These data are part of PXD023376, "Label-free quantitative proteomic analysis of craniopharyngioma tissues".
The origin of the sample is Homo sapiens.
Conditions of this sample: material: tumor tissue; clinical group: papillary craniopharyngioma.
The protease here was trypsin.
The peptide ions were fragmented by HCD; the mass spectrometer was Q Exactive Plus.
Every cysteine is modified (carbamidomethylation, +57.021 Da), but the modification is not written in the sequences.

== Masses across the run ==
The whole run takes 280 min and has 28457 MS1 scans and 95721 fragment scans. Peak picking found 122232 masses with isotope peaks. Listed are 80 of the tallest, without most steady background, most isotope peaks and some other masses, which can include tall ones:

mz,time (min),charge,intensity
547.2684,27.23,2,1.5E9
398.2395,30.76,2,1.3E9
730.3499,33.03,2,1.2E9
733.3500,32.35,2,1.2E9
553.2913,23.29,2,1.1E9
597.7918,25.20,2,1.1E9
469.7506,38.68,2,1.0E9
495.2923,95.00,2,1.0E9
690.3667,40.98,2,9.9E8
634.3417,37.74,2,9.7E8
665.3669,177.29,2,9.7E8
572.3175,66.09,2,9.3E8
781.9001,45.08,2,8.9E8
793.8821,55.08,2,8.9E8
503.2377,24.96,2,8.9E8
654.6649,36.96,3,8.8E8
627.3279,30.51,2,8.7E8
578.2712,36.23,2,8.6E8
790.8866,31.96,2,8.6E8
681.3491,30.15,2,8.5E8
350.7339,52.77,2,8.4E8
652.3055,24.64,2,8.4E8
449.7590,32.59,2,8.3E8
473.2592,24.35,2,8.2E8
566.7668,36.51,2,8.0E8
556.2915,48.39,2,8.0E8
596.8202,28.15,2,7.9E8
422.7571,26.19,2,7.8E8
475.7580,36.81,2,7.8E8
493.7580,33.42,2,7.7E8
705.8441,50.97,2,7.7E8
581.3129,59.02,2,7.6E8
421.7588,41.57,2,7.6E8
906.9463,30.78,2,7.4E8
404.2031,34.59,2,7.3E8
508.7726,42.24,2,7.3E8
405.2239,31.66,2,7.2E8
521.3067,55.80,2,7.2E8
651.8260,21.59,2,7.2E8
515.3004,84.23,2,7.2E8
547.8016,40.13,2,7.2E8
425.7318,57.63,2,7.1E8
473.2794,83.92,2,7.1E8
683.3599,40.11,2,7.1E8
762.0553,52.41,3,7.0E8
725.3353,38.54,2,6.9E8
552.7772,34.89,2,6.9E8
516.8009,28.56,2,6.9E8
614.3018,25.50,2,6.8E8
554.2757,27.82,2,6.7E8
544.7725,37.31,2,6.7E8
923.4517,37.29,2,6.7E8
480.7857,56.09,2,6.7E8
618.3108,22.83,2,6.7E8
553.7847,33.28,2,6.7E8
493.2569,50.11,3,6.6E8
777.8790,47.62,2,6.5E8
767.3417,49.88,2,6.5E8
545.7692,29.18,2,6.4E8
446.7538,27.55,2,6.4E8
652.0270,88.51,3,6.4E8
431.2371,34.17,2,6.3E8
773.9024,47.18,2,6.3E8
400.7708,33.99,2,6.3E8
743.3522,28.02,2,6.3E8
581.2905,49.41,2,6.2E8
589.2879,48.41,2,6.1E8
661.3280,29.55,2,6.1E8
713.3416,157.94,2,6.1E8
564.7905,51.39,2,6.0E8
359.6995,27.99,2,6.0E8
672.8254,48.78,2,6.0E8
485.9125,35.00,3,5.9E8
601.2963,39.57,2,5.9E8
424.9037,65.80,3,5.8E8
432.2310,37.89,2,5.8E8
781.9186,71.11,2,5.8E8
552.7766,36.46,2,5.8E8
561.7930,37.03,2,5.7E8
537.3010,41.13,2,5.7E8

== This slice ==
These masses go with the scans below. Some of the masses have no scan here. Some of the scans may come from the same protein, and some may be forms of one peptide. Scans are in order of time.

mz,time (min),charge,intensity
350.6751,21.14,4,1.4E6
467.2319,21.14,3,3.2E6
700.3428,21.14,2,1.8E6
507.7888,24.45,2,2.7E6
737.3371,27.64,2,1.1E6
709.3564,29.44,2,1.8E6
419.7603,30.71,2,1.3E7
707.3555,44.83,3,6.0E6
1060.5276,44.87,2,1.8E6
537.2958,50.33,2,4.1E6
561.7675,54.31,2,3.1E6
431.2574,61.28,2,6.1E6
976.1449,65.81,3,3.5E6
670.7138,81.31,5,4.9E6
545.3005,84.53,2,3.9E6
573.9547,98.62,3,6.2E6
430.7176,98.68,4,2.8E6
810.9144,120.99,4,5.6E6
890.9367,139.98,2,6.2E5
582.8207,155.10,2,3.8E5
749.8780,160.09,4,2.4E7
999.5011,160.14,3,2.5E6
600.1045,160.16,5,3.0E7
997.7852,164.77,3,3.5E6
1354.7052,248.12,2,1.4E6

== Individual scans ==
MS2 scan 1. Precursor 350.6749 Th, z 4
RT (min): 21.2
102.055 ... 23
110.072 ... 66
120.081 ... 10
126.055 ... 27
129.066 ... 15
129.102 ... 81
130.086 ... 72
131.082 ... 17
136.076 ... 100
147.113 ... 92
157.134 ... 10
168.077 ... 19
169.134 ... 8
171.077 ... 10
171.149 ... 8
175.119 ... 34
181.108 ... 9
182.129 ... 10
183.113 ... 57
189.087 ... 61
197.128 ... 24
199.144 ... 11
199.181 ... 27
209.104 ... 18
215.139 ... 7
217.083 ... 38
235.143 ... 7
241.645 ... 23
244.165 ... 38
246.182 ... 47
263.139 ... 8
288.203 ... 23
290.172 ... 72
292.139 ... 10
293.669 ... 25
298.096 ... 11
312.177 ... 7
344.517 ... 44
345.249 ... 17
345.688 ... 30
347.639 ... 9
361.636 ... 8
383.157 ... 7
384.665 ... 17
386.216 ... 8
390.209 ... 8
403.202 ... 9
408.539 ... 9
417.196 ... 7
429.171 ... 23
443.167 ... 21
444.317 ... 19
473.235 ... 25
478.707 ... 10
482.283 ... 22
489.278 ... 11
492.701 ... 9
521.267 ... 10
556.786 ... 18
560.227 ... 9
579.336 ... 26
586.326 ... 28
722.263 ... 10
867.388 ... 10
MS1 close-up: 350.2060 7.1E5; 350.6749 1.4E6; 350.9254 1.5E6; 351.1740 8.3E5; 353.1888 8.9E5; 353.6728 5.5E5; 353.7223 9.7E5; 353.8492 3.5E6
Suggested sequence: ASEAHCHYVVVK (prob. 0.99)
Protein: Peroxisomal acyl-coenzyme A oxidase 1 (ACOX1, Q15067)
Annotation: 147.113 y1; 246.182 y2; 345.249 y3; 444.317 y4; 521.267 y8^2; 556.786 y9^2; 129.102 y1-H2O; 130.086 y1-NH3; 131.082 a2; 560.227 int. CHYV; 102.055 imm. E; 110.072 imm. H; 136.076 imm. Y

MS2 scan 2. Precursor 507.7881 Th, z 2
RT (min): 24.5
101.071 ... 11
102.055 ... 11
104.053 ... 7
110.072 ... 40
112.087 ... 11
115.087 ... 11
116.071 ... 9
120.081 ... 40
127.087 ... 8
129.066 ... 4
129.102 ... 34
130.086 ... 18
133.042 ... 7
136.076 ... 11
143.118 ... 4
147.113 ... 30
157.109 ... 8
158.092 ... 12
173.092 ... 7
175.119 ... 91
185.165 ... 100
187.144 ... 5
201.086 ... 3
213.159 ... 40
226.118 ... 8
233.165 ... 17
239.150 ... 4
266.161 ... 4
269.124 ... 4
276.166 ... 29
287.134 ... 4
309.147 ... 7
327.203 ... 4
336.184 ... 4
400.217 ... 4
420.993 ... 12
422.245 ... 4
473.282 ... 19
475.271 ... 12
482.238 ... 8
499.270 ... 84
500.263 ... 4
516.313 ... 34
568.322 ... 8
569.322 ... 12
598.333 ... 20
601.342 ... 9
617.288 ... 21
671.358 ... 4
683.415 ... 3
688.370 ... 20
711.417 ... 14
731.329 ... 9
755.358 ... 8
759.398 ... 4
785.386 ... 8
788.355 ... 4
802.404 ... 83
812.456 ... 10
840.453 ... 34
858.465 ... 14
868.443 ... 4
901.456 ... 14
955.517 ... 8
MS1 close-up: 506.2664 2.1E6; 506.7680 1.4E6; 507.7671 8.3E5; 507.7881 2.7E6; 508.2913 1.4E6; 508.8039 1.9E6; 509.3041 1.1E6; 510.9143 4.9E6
Suggested sequence: RVQDVIER (prob. 0.99)
Protein: Disintegrin and metalloproteinase domain-containing protein 17 (ADAM17, P78536)
Annotation: 175.119 y1; 516.313 y4; 759.398 y6; 858.465 y7; 499.270 b4; 598.333 b5; 711.417 b6; 840.453 b7; 157.109 y1-H2O; 158.092 y1-NH3; 287.134 y2-NH3; 400.217 y3-NH3; 239.150 b2-NH3; 482.238 b4-NH3; 683.415 a6; 101.071 imm. Q; 102.055 imm. E; 112.087 imm. R-NH3

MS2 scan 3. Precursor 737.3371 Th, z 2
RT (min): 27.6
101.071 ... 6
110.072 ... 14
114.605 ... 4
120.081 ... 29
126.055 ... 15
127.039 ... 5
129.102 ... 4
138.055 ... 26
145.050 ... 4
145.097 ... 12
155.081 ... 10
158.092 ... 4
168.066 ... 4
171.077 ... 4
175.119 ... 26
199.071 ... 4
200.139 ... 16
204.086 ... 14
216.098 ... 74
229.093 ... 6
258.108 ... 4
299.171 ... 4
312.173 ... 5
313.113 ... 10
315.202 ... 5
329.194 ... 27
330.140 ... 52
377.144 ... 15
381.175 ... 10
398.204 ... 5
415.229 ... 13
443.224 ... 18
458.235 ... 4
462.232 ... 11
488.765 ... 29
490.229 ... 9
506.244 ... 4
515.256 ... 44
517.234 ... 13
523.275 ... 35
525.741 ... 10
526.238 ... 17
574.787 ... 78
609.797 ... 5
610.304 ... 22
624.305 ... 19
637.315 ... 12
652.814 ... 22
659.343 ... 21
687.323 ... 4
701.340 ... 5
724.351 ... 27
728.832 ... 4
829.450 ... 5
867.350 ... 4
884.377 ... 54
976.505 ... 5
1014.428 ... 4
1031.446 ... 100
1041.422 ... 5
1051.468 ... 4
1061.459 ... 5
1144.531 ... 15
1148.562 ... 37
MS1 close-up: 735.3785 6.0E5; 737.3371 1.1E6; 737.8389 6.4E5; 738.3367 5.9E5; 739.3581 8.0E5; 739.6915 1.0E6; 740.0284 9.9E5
Suggested sequence: TNNIFCSNPNHR (prob. 0.99)
Protein: Protein PML (PML, P29590)
Annotation: 175.119 y1; 523.275 y4; 637.315 y5; 724.351 y6; 884.377 y7; 1031.446 y8; 1144.531 y9; 216.098 b2; 330.140 b3; 443.224 b4; 158.092 y1-NH3; 506.244 y4-NH3; 867.350 y7-NH3; 1014.428 y8-NH3; 199.071 b2-NH3; 313.113 b3-NH3; 415.229 a4; 229.093 int. NN; 110.072 imm. H; 120.081 imm. F

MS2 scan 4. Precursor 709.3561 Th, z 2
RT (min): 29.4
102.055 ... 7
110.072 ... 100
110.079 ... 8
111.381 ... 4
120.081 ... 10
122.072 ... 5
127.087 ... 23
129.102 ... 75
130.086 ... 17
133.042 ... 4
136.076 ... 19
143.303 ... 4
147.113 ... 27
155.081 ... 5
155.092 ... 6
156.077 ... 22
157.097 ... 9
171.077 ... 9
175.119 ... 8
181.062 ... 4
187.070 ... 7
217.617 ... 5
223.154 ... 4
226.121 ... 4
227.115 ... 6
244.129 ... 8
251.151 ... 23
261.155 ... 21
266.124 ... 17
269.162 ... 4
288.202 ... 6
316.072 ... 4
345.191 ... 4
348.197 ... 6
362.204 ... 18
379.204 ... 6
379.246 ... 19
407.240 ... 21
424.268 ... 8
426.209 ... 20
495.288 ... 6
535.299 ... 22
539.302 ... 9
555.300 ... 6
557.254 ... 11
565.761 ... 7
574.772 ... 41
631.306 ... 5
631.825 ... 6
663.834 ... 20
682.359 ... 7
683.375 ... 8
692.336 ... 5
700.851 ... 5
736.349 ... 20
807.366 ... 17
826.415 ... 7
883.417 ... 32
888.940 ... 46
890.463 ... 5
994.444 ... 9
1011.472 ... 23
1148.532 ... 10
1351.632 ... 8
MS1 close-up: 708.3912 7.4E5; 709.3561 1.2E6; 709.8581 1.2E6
Suggested sequence: GVLHQFSGTETNK (prob. 0.99)
Protein: Adenylate kinase 4, mitochondrial (AK4, P27144)
Annotation: 147.113 y1; 261.155 y2; 362.204 y3; 736.349 y7; 883.417 y8; 1011.472 y9; 1148.532 y10; 574.772 y10^2; 631.306 y11^2; 157.097 b2; 407.240 b4; 535.299 b5; 682.359 b6; 826.415 b8; 130.086 y1-NH3; 244.129 y2-NH3; 994.444 y9-NH3; 565.761 y10-H2O^2; 129.102 a2; 379.246 a4; 700.851 p-NH3^2; 223.154 int. LH-CO; 251.151 int. LH; 266.124 int. HQ; 102.055 imm. E; 110.072 imm. H; 120.081 imm. F

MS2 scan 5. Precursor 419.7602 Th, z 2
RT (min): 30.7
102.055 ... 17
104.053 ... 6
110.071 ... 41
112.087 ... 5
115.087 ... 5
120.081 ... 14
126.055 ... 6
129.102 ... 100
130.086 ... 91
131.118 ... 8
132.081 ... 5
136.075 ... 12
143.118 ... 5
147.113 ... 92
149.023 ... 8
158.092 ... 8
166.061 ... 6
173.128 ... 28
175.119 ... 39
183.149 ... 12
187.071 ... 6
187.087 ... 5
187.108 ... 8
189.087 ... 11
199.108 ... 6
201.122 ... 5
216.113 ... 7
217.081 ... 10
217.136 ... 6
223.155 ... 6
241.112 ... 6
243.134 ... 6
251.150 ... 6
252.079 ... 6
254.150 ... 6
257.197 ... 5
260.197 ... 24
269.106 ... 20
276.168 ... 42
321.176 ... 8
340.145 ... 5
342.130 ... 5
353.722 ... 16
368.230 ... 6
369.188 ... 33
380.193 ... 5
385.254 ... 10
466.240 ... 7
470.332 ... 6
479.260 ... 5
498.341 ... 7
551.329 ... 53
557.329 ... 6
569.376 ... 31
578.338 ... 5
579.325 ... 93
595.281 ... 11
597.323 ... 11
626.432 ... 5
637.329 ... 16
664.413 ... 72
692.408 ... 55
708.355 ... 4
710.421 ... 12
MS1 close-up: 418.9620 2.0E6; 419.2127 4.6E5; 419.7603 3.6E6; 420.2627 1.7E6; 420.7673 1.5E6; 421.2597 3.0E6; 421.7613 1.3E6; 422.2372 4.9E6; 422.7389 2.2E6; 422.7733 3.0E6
Suggested sequence: (pyro)-QTRPILK (prob. 0.98)
Protein: Keratin, type I cytoskeletal 16 (KRT16, P08779) (or a close relative)
Annotation: 147.113 y1; 260.197 y2; 470.332 y4; 626.432 y5; 369.188 b3; 466.240 b4; 579.325 b5; 692.408 b6; 129.102 y1-H2O; 130.086 y1-NH3; 551.329 a5; 664.413 a6; 112.087 imm. R-NH3

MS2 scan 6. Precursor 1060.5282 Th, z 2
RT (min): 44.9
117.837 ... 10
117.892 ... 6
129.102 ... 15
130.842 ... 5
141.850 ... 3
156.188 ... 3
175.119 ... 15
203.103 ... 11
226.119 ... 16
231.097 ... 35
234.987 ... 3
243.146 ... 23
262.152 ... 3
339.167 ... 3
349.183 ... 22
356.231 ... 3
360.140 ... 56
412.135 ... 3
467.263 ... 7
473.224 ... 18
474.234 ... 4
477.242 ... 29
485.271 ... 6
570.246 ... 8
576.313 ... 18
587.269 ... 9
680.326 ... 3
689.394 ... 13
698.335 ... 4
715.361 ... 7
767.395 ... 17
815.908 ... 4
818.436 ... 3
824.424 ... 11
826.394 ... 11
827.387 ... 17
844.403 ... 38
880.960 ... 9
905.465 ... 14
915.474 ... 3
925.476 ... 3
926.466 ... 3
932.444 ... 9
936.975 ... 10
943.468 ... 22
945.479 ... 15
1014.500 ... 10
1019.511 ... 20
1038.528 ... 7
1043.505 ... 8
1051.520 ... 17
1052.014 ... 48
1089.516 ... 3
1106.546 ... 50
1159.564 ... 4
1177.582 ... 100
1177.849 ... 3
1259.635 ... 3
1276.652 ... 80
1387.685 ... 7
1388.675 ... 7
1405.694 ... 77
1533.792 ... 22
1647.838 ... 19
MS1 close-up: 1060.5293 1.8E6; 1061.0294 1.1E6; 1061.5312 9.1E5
Suggested sequence: TEELNKEVASNSELVQSSR (prob. 0.99)
Protein: Keratin, type I cytoskeletal 16 (KRT16, P08779) (or a close relative)
Annotation: 175.119 y1; 262.152 y2; 349.183 y3; 477.242 y4; 576.313 y5; 689.394 y6; 818.436 y7; 905.465 y8; 1019.511 y9; 1106.546 y10; 1177.582 y11; 1276.652 y12; 1405.694 y13; 1533.792 y14; 767.395 y14^2; 1647.838 y15; 824.424 y15^2; 880.960 y16^2; 945.479 y17^2; 231.097 b2; 360.140 b3; 473.224 b4; 587.269 b5; 715.361 b6; 844.403 b7; 943.468 b8; 1014.500 b9; 1089.516 y10-NH3; 1159.564 y11-H2O; 1259.635 y12-NH3; 1387.685 y13-H2O; 1388.675 y13-NH3; 815.908 y15-NH3^2; 936.975 y17-NH3^2; 570.246 b5-NH3; 698.335 b6-NH3; 826.394 b7-H2O; 827.387 b7-NH3; 925.476 b8-H2O; 203.103 a2; 915.474 a8; 1051.520 p-H2O^2; 1052.014 p-NH3^2; 243.146 int. NK; 356.231 int. LNK; 485.271 int. ELNK

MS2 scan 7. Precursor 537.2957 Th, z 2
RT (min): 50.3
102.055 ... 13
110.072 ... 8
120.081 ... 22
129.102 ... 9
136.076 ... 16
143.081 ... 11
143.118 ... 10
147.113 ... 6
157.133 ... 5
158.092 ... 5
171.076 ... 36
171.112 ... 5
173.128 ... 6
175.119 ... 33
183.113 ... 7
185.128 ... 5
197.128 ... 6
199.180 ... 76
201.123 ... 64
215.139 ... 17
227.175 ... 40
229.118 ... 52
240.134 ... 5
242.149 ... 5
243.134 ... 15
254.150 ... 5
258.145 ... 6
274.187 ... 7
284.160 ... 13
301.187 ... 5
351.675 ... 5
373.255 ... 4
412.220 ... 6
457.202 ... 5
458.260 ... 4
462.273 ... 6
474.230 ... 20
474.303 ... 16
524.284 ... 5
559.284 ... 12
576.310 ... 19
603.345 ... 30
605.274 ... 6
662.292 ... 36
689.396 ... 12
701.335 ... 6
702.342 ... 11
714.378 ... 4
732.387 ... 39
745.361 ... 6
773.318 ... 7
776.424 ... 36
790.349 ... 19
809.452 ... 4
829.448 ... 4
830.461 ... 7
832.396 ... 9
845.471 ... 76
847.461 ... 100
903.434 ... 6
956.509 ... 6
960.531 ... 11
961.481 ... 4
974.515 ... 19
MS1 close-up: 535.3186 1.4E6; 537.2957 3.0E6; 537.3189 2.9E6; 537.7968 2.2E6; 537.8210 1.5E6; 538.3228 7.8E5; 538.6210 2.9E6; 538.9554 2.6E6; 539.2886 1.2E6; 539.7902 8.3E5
Suggested sequence: VELEETVVR (prob. 0.99)
Protein: Voltage-gated chloride channel TMC4 (TMC4, Q7Z404)
Annotation: 175.119 y1; 274.187 y2; 373.255 y3; 474.303 y4; 603.345 y5; 732.387 y6; 845.471 y7; 974.515 y8; 229.118 b2; 701.335 b6; 158.092 y1-NH3; 714.378 y6-H2O; 956.509 y8-H2O; 201.123 a2; 102.055 imm. E
Probably co-isolated: LLASINSTVR (2+), giving 227.175 b2; 576.310 y5; 689.396 y6; 776.424 y7; 847.461 y8

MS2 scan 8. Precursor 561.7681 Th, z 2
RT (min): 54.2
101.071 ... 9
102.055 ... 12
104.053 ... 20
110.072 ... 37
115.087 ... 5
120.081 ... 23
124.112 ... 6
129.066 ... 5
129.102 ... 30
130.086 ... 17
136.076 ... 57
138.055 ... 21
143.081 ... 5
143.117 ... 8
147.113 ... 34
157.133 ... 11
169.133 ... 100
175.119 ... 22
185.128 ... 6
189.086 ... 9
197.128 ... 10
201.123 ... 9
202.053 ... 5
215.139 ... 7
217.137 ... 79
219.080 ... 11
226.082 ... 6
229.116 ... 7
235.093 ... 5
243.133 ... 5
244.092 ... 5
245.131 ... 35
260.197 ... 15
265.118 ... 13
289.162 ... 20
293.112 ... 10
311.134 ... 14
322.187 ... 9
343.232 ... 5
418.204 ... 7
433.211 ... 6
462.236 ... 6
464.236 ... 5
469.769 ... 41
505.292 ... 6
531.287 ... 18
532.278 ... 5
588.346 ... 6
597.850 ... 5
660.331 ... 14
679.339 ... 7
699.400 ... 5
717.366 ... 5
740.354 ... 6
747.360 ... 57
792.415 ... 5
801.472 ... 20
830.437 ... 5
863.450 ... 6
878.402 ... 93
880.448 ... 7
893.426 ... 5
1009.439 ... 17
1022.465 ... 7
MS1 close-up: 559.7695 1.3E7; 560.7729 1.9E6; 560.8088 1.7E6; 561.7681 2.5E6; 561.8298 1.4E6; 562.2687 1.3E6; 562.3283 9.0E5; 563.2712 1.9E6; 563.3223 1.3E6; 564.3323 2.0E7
Suggested sequence: LMMSELENR (prob. 0.99)
Protein: Adenylate kinase 4, mitochondrial (AK4, P27144)
Annotation: 175.119 y1; 289.162 y2; 418.204 y3; 531.287 y4; 660.331 y5; 747.360 y6; 878.402 y7; 1009.439 y8; 245.131 b2; 217.137 a2; 102.055 imm. E; 104.053 imm. M

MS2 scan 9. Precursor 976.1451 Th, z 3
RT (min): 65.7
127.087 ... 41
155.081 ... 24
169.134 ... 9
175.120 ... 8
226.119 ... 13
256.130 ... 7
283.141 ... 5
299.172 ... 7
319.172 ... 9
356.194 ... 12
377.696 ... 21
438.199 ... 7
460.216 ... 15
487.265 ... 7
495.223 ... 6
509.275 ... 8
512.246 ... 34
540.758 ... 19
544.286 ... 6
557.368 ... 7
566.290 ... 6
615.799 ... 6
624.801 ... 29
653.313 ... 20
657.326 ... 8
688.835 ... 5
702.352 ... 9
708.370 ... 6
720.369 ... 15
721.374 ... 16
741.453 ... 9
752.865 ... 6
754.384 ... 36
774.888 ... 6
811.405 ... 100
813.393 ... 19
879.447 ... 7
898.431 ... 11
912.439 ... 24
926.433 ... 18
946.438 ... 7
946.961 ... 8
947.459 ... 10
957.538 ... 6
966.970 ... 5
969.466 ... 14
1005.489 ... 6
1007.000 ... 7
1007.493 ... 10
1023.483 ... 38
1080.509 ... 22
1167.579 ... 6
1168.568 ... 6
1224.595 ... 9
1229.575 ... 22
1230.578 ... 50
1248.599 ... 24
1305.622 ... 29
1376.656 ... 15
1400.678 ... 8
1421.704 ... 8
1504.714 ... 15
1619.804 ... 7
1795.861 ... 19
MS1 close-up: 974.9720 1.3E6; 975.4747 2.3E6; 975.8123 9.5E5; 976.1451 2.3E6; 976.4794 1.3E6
Suggested sequence: no peptide assigned

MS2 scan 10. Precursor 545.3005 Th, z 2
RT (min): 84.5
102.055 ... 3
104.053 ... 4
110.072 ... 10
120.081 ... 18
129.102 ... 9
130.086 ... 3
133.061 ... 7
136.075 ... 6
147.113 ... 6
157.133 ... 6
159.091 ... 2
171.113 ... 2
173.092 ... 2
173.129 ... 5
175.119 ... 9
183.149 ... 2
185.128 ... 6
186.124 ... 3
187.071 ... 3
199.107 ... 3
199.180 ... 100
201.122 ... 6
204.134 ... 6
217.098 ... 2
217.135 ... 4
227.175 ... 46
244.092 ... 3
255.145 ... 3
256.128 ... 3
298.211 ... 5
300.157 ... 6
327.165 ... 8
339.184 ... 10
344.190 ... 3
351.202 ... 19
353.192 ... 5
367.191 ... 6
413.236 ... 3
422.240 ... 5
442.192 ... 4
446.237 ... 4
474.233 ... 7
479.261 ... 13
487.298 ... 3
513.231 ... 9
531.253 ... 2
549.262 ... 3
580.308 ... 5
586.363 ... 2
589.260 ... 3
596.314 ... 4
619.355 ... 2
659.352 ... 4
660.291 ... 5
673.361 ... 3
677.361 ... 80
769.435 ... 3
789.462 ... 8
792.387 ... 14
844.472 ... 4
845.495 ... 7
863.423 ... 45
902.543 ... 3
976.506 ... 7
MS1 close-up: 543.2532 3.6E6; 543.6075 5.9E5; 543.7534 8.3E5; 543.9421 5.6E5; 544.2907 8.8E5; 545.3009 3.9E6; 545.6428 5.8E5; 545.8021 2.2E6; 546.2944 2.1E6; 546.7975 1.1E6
Suggested sequence: LLADPTGAFGK (prob. 0.99)
Protein: Peroxiredoxin-5, mitochondrial (PRDX5, P30044)
Annotation: 147.113 y1; 204.134 y2; 351.202 y3; 422.240 y4; 479.261 y5; 580.308 y6; 677.361 y7; 339.184 y7^2; 792.387 y8; 863.423 y9; 976.506 y10; 227.175 b2; 298.211 b3; 413.236 b4; 129.102 y1-H2O; 130.086 y1-NH3; 186.124 y2-H2O; 659.352 y7-H2O; 199.180 a2; 157.133 int. LA-CO; 171.113 int. PT-CO; 185.128 int. LA; 187.071 int. AD; 199.107 int. PT; 256.128 int. PTG; 300.157 int. LAD; 327.165 int. PTGA; 474.233 int. PTGAF; 531.253 int. PTGAFG; 120.081 imm. F

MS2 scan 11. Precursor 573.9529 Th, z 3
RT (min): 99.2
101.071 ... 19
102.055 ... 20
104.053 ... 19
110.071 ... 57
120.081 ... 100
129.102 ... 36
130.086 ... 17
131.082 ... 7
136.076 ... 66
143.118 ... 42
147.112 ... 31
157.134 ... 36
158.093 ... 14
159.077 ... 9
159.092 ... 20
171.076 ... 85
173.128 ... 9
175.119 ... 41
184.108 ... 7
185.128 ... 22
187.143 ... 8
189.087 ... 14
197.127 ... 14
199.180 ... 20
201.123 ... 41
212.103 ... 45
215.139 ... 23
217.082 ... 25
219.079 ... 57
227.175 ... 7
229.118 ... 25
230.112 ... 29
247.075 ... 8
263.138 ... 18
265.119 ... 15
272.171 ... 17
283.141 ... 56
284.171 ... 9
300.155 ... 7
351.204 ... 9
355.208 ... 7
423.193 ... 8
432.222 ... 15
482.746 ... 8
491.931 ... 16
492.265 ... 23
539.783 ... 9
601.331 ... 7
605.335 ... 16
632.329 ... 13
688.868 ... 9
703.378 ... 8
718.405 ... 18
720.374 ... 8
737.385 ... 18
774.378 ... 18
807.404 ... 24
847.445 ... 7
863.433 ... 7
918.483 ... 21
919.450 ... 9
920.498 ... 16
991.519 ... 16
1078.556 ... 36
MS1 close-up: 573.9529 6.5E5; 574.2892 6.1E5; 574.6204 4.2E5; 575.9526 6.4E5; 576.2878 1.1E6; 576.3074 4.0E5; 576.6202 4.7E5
Suggested sequence: DMPNALSALSDLHAHK (prob. 0.99)
Protein: Hemoglobin subunit alpha (HBA1, P69905) (or a close relative)
Annotation: 147.112 y1; 284.171 y2; 355.208 y3; 492.265 y4; 720.374 y6; 807.404 y7; 920.498 y8; 991.519 y9; 1078.556 y10; 539.783 y10^2; 688.868 y13^2; 737.385 y14^2; 491.931 y14^3; 247.075 b2; 129.102 y1-H2O; 130.086 y1-NH3; 219.079 a2; 283.141 int. PNA; 104.053 imm. M; 110.071 imm. H

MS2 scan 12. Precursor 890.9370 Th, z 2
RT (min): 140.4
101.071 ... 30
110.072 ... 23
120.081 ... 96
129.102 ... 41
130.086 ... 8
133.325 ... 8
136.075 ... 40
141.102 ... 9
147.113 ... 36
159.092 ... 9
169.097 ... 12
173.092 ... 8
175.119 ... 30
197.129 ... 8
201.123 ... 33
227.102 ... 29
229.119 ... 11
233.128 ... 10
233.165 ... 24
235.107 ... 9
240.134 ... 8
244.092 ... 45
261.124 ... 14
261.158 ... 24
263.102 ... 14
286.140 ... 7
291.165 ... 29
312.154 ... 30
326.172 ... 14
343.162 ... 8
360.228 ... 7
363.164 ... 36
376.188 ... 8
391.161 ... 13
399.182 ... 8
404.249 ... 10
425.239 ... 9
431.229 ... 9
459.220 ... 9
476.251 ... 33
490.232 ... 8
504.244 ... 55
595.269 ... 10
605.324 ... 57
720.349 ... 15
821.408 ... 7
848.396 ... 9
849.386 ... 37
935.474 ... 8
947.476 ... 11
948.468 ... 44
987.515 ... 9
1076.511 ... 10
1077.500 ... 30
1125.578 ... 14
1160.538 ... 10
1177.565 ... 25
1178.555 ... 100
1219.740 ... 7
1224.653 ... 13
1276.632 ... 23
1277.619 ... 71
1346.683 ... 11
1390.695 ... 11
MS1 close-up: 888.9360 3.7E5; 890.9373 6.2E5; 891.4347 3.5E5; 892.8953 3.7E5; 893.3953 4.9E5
Suggested sequence: GADFLVTEVEN(deam)GGSLGSK (prob. 0.99)
Protein: Pyruvate kinase PKM (PKM, P14618)
Annotation: 147.113 y1; 291.165 y3; 404.249 y4; 605.324 y7; 720.349 y8; 849.386 y9; 948.468 y10; 1077.500 y11; 1178.555 y12; 1277.619 y13; 1390.695 y14; 244.092 b3; 391.161 b4; 504.244 b5; 129.102 y1-H2O; 130.086 y1-NH3; 1160.538 y12-H2O; 101.071 a2; 363.164 a4; 476.251 a5; 201.123 int. VT; 229.119 int. EV; 233.165 int. FL-CO; 235.107 int. DF-CO; 261.158 int. FL; 263.102 int. DF; 360.228 int. FLV; 376.188 int. DFL; 120.081 imm. F

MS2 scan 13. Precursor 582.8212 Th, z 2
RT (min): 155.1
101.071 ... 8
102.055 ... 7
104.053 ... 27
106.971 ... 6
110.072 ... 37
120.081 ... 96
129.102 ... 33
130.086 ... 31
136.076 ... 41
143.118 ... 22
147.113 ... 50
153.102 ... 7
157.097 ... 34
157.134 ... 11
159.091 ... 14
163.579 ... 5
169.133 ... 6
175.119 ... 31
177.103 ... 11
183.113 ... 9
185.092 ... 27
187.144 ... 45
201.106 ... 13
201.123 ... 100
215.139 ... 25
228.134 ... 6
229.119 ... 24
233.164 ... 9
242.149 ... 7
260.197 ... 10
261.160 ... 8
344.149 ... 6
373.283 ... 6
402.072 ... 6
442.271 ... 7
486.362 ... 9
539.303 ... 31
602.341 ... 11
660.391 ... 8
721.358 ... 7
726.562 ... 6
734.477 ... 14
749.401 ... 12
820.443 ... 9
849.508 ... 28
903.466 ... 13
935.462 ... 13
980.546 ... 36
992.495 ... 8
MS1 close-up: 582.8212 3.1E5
Suggested sequence: SPMDTFLLIK (prob. 0.99)
Protein: Leukocyte immunoglobulin-like receptor subfamily B member 4 (LILRB4, Q8NHJ6)
Annotation: 147.113 y1; 260.197 y2; 373.283 y3; 486.362 y4; 734.477 y6; 849.508 y7; 980.546 y8; 539.303 y9^2; 185.092 b2; 129.102 y1-H2O; 130.086 y1-NH3; 157.097 a2; 233.164 int. FL-CO; 261.160 int. FL; 104.053 imm. M; 120.081 imm. F

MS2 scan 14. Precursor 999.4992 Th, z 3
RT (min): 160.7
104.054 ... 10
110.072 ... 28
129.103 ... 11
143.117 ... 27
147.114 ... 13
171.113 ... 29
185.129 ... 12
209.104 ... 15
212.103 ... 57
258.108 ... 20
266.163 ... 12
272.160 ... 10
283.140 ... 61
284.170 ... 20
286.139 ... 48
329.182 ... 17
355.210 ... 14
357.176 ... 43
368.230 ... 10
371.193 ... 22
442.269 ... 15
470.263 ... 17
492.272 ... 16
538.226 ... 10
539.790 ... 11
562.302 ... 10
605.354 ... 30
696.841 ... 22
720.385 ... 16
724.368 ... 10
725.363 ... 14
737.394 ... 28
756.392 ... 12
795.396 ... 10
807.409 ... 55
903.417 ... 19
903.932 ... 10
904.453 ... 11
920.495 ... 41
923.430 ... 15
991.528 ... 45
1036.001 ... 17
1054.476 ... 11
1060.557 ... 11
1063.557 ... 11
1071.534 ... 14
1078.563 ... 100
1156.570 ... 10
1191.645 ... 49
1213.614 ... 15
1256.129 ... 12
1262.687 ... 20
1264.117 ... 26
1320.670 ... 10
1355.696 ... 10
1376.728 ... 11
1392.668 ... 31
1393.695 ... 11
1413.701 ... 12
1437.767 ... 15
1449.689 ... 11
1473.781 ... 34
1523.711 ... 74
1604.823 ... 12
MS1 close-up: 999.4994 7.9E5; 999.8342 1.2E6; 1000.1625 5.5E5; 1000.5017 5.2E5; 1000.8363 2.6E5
Against scan 11, this peptide measures about 1276.64 Da heavier. Recurring here: that scan's y4, y6, y7, y8, y9, y10, y10^2 and y14^2. Shifted by that mass: scan 11's b2 to 1523.711 (b15 here).
Suggested sequence: VADALTNAVAHVDDMPNALSALSDLHAHK (prob. 0.99)
Protein: Hemoglobin subunit alpha (HBA1, P69905) (or a close relative)
Annotation: 147.114 y1; 284.170 y2; 355.210 y3; 492.272 y4; 605.354 y5; 720.385 y6; 807.409 y7; 920.495 y8; 991.528 y9; 1078.563 y10; 539.790 y10^2; 1191.645 y11; 1262.687 y12; 1376.728 y13; 1473.781 y14; 737.394 y14^2; 1604.823 y15; 1036.001 y19^2; 1071.534 y20^2; 1156.570 y22^2; 1213.614 y23^2; 1264.117 y24^2; 1320.670 y25^2; 904.453 y26^3; 1413.701 y27^2; 171.113 b2; 286.139 b3; 357.176 b4; 470.263 b5; 756.392 b8; 1063.557 b11; 1392.668 b14; 696.841 b14^2; 1523.711 b15; 903.417 b18^2; 129.103 y1-H2O; 266.163 y2-H2O; 1060.557 y10-H2O; 143.117 a2; 329.182 a4; 442.269 a5; 185.129 int. AL; 209.104 int. AH; 212.103 int. PN; 258.108 int. ADA; 272.160 int. ALS; 283.140 int. PNA; 371.193 int. ADAL; 104.054 imm. M; 110.072 imm. H

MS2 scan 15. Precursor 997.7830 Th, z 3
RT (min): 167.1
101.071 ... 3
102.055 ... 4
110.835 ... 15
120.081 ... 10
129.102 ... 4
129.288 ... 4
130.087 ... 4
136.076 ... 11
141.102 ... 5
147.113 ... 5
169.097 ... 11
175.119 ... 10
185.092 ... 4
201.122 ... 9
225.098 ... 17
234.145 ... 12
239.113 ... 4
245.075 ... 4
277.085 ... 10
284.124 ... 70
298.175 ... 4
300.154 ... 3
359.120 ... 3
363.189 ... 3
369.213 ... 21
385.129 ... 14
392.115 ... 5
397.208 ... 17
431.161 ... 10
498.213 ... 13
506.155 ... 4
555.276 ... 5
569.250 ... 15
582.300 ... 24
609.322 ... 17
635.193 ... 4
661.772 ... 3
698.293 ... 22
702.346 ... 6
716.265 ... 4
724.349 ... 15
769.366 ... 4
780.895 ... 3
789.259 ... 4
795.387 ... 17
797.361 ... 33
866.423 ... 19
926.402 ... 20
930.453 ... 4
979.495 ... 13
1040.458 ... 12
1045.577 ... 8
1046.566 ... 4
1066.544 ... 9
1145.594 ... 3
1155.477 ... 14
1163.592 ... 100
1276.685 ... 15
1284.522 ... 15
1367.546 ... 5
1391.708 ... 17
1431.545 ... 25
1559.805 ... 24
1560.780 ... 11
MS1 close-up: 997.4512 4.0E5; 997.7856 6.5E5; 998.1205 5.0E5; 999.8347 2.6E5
Suggested sequence: none found

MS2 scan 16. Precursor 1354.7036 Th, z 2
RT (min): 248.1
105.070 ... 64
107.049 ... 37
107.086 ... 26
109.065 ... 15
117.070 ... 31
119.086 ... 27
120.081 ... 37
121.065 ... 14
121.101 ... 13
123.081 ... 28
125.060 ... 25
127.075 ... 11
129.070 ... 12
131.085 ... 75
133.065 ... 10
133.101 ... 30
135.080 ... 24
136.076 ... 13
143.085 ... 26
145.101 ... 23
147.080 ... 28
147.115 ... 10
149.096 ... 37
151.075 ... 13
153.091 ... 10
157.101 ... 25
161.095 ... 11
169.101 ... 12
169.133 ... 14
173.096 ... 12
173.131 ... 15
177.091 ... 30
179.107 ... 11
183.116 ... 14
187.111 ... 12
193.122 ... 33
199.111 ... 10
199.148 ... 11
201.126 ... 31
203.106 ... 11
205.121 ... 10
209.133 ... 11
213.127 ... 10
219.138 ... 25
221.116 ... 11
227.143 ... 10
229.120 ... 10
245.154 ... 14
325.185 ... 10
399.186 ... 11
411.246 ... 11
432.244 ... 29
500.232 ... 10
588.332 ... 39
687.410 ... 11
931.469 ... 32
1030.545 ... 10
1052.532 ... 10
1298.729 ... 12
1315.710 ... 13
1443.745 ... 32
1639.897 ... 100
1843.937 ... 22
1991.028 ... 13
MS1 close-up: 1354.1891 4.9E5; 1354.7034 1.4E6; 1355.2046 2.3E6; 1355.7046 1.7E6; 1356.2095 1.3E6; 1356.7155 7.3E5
Suggested sequence: LDSLTTSFGFPVGAATLVDEVGVDVAK (prob. 0.90)
Protein: Trifunctional enzyme subunit alpha, mitochondrial (HADHA, P40939)
Annotation: 147.115 y1; 432.244 y4; 588.332 y6; 687.410 y7; 931.469 y9; 1030.545 y10; 1315.710 y13; 1443.745 y15; 1639.897 y17; 1991.028 y20; 229.120 b2; 201.126 a2; 325.185 int. PVGA; 120.081 imm. F

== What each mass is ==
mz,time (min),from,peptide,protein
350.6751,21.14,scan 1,ASEAHCHYVVVK,ACOX1
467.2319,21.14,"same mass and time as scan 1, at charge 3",ASEAHCHYVVVK,ACOX1
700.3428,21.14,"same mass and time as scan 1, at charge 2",ASEAHCHYVVVK,ACOX1
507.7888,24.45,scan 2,RVQDVIER,ADAM17
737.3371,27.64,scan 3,TNNIFCSNPNHR,PML
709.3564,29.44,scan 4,GVLHQFSGTETNK,AK4
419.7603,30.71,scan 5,(pyro)-QTRPILK,KRT16 (or a close relative)
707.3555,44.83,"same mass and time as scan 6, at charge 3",TEELNKEVASNSELVQSSR,KRT16 (or a close relative)
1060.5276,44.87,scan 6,TEELNKEVASNSELVQSSR,KRT16 (or a close relative)
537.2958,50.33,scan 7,VELEETVVR,TMC4
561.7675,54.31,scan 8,LMMSELENR,AK4
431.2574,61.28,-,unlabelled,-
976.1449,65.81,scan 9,unlabelled,-
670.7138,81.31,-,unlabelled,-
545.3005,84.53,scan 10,LLADPTGAFGK,PRDX5
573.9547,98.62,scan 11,DMPNALSALSDLHAHK,HBA1 (or a close relative)
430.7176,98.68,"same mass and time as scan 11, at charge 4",DMPNALSALSDLHAHK,HBA1 (or a close relative)
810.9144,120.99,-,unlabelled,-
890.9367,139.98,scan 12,GADFLVTEVEN(deam)GGSLGSK,PKM
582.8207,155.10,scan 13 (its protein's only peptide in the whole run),SPMDTFLLIK,LILRB4 (rests on one peptide)
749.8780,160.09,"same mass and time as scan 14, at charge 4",VADALTNAVAHVDDMPNALSALSDLHAHK,HBA1 (or a close relative)
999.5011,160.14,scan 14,VADALTNAVAHVDDMPNALSALSDLHAHK,HBA1 (or a close relative)
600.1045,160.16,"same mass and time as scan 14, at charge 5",VADALTNAVAHVDDMPNALSALSDLHAHK,HBA1 (or a close relative)
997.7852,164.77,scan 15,unlabelled,-
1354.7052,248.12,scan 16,LDSLTTSFGFPVGAATLVDEVGVDVAK,HADHA

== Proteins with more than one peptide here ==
- Scans 4 and 8: 2 peptides of Adenylate kinase 4, mitochondrial (AK4, P27144). These scans cover residues 72-80 and 189-201 of its 223 residues.
- Scans 5 and 6: 2 peptides of Keratin, type I cytoskeletal 16 (KRT16, P08779). These scans cover residues 312-330 and 454-460 of its 473 residues.
- Scans 11 and 14: 2 peptides of Hemoglobin subunit alpha (HBA1, P69905). These scans cover residues 63-91 of its 142 residues.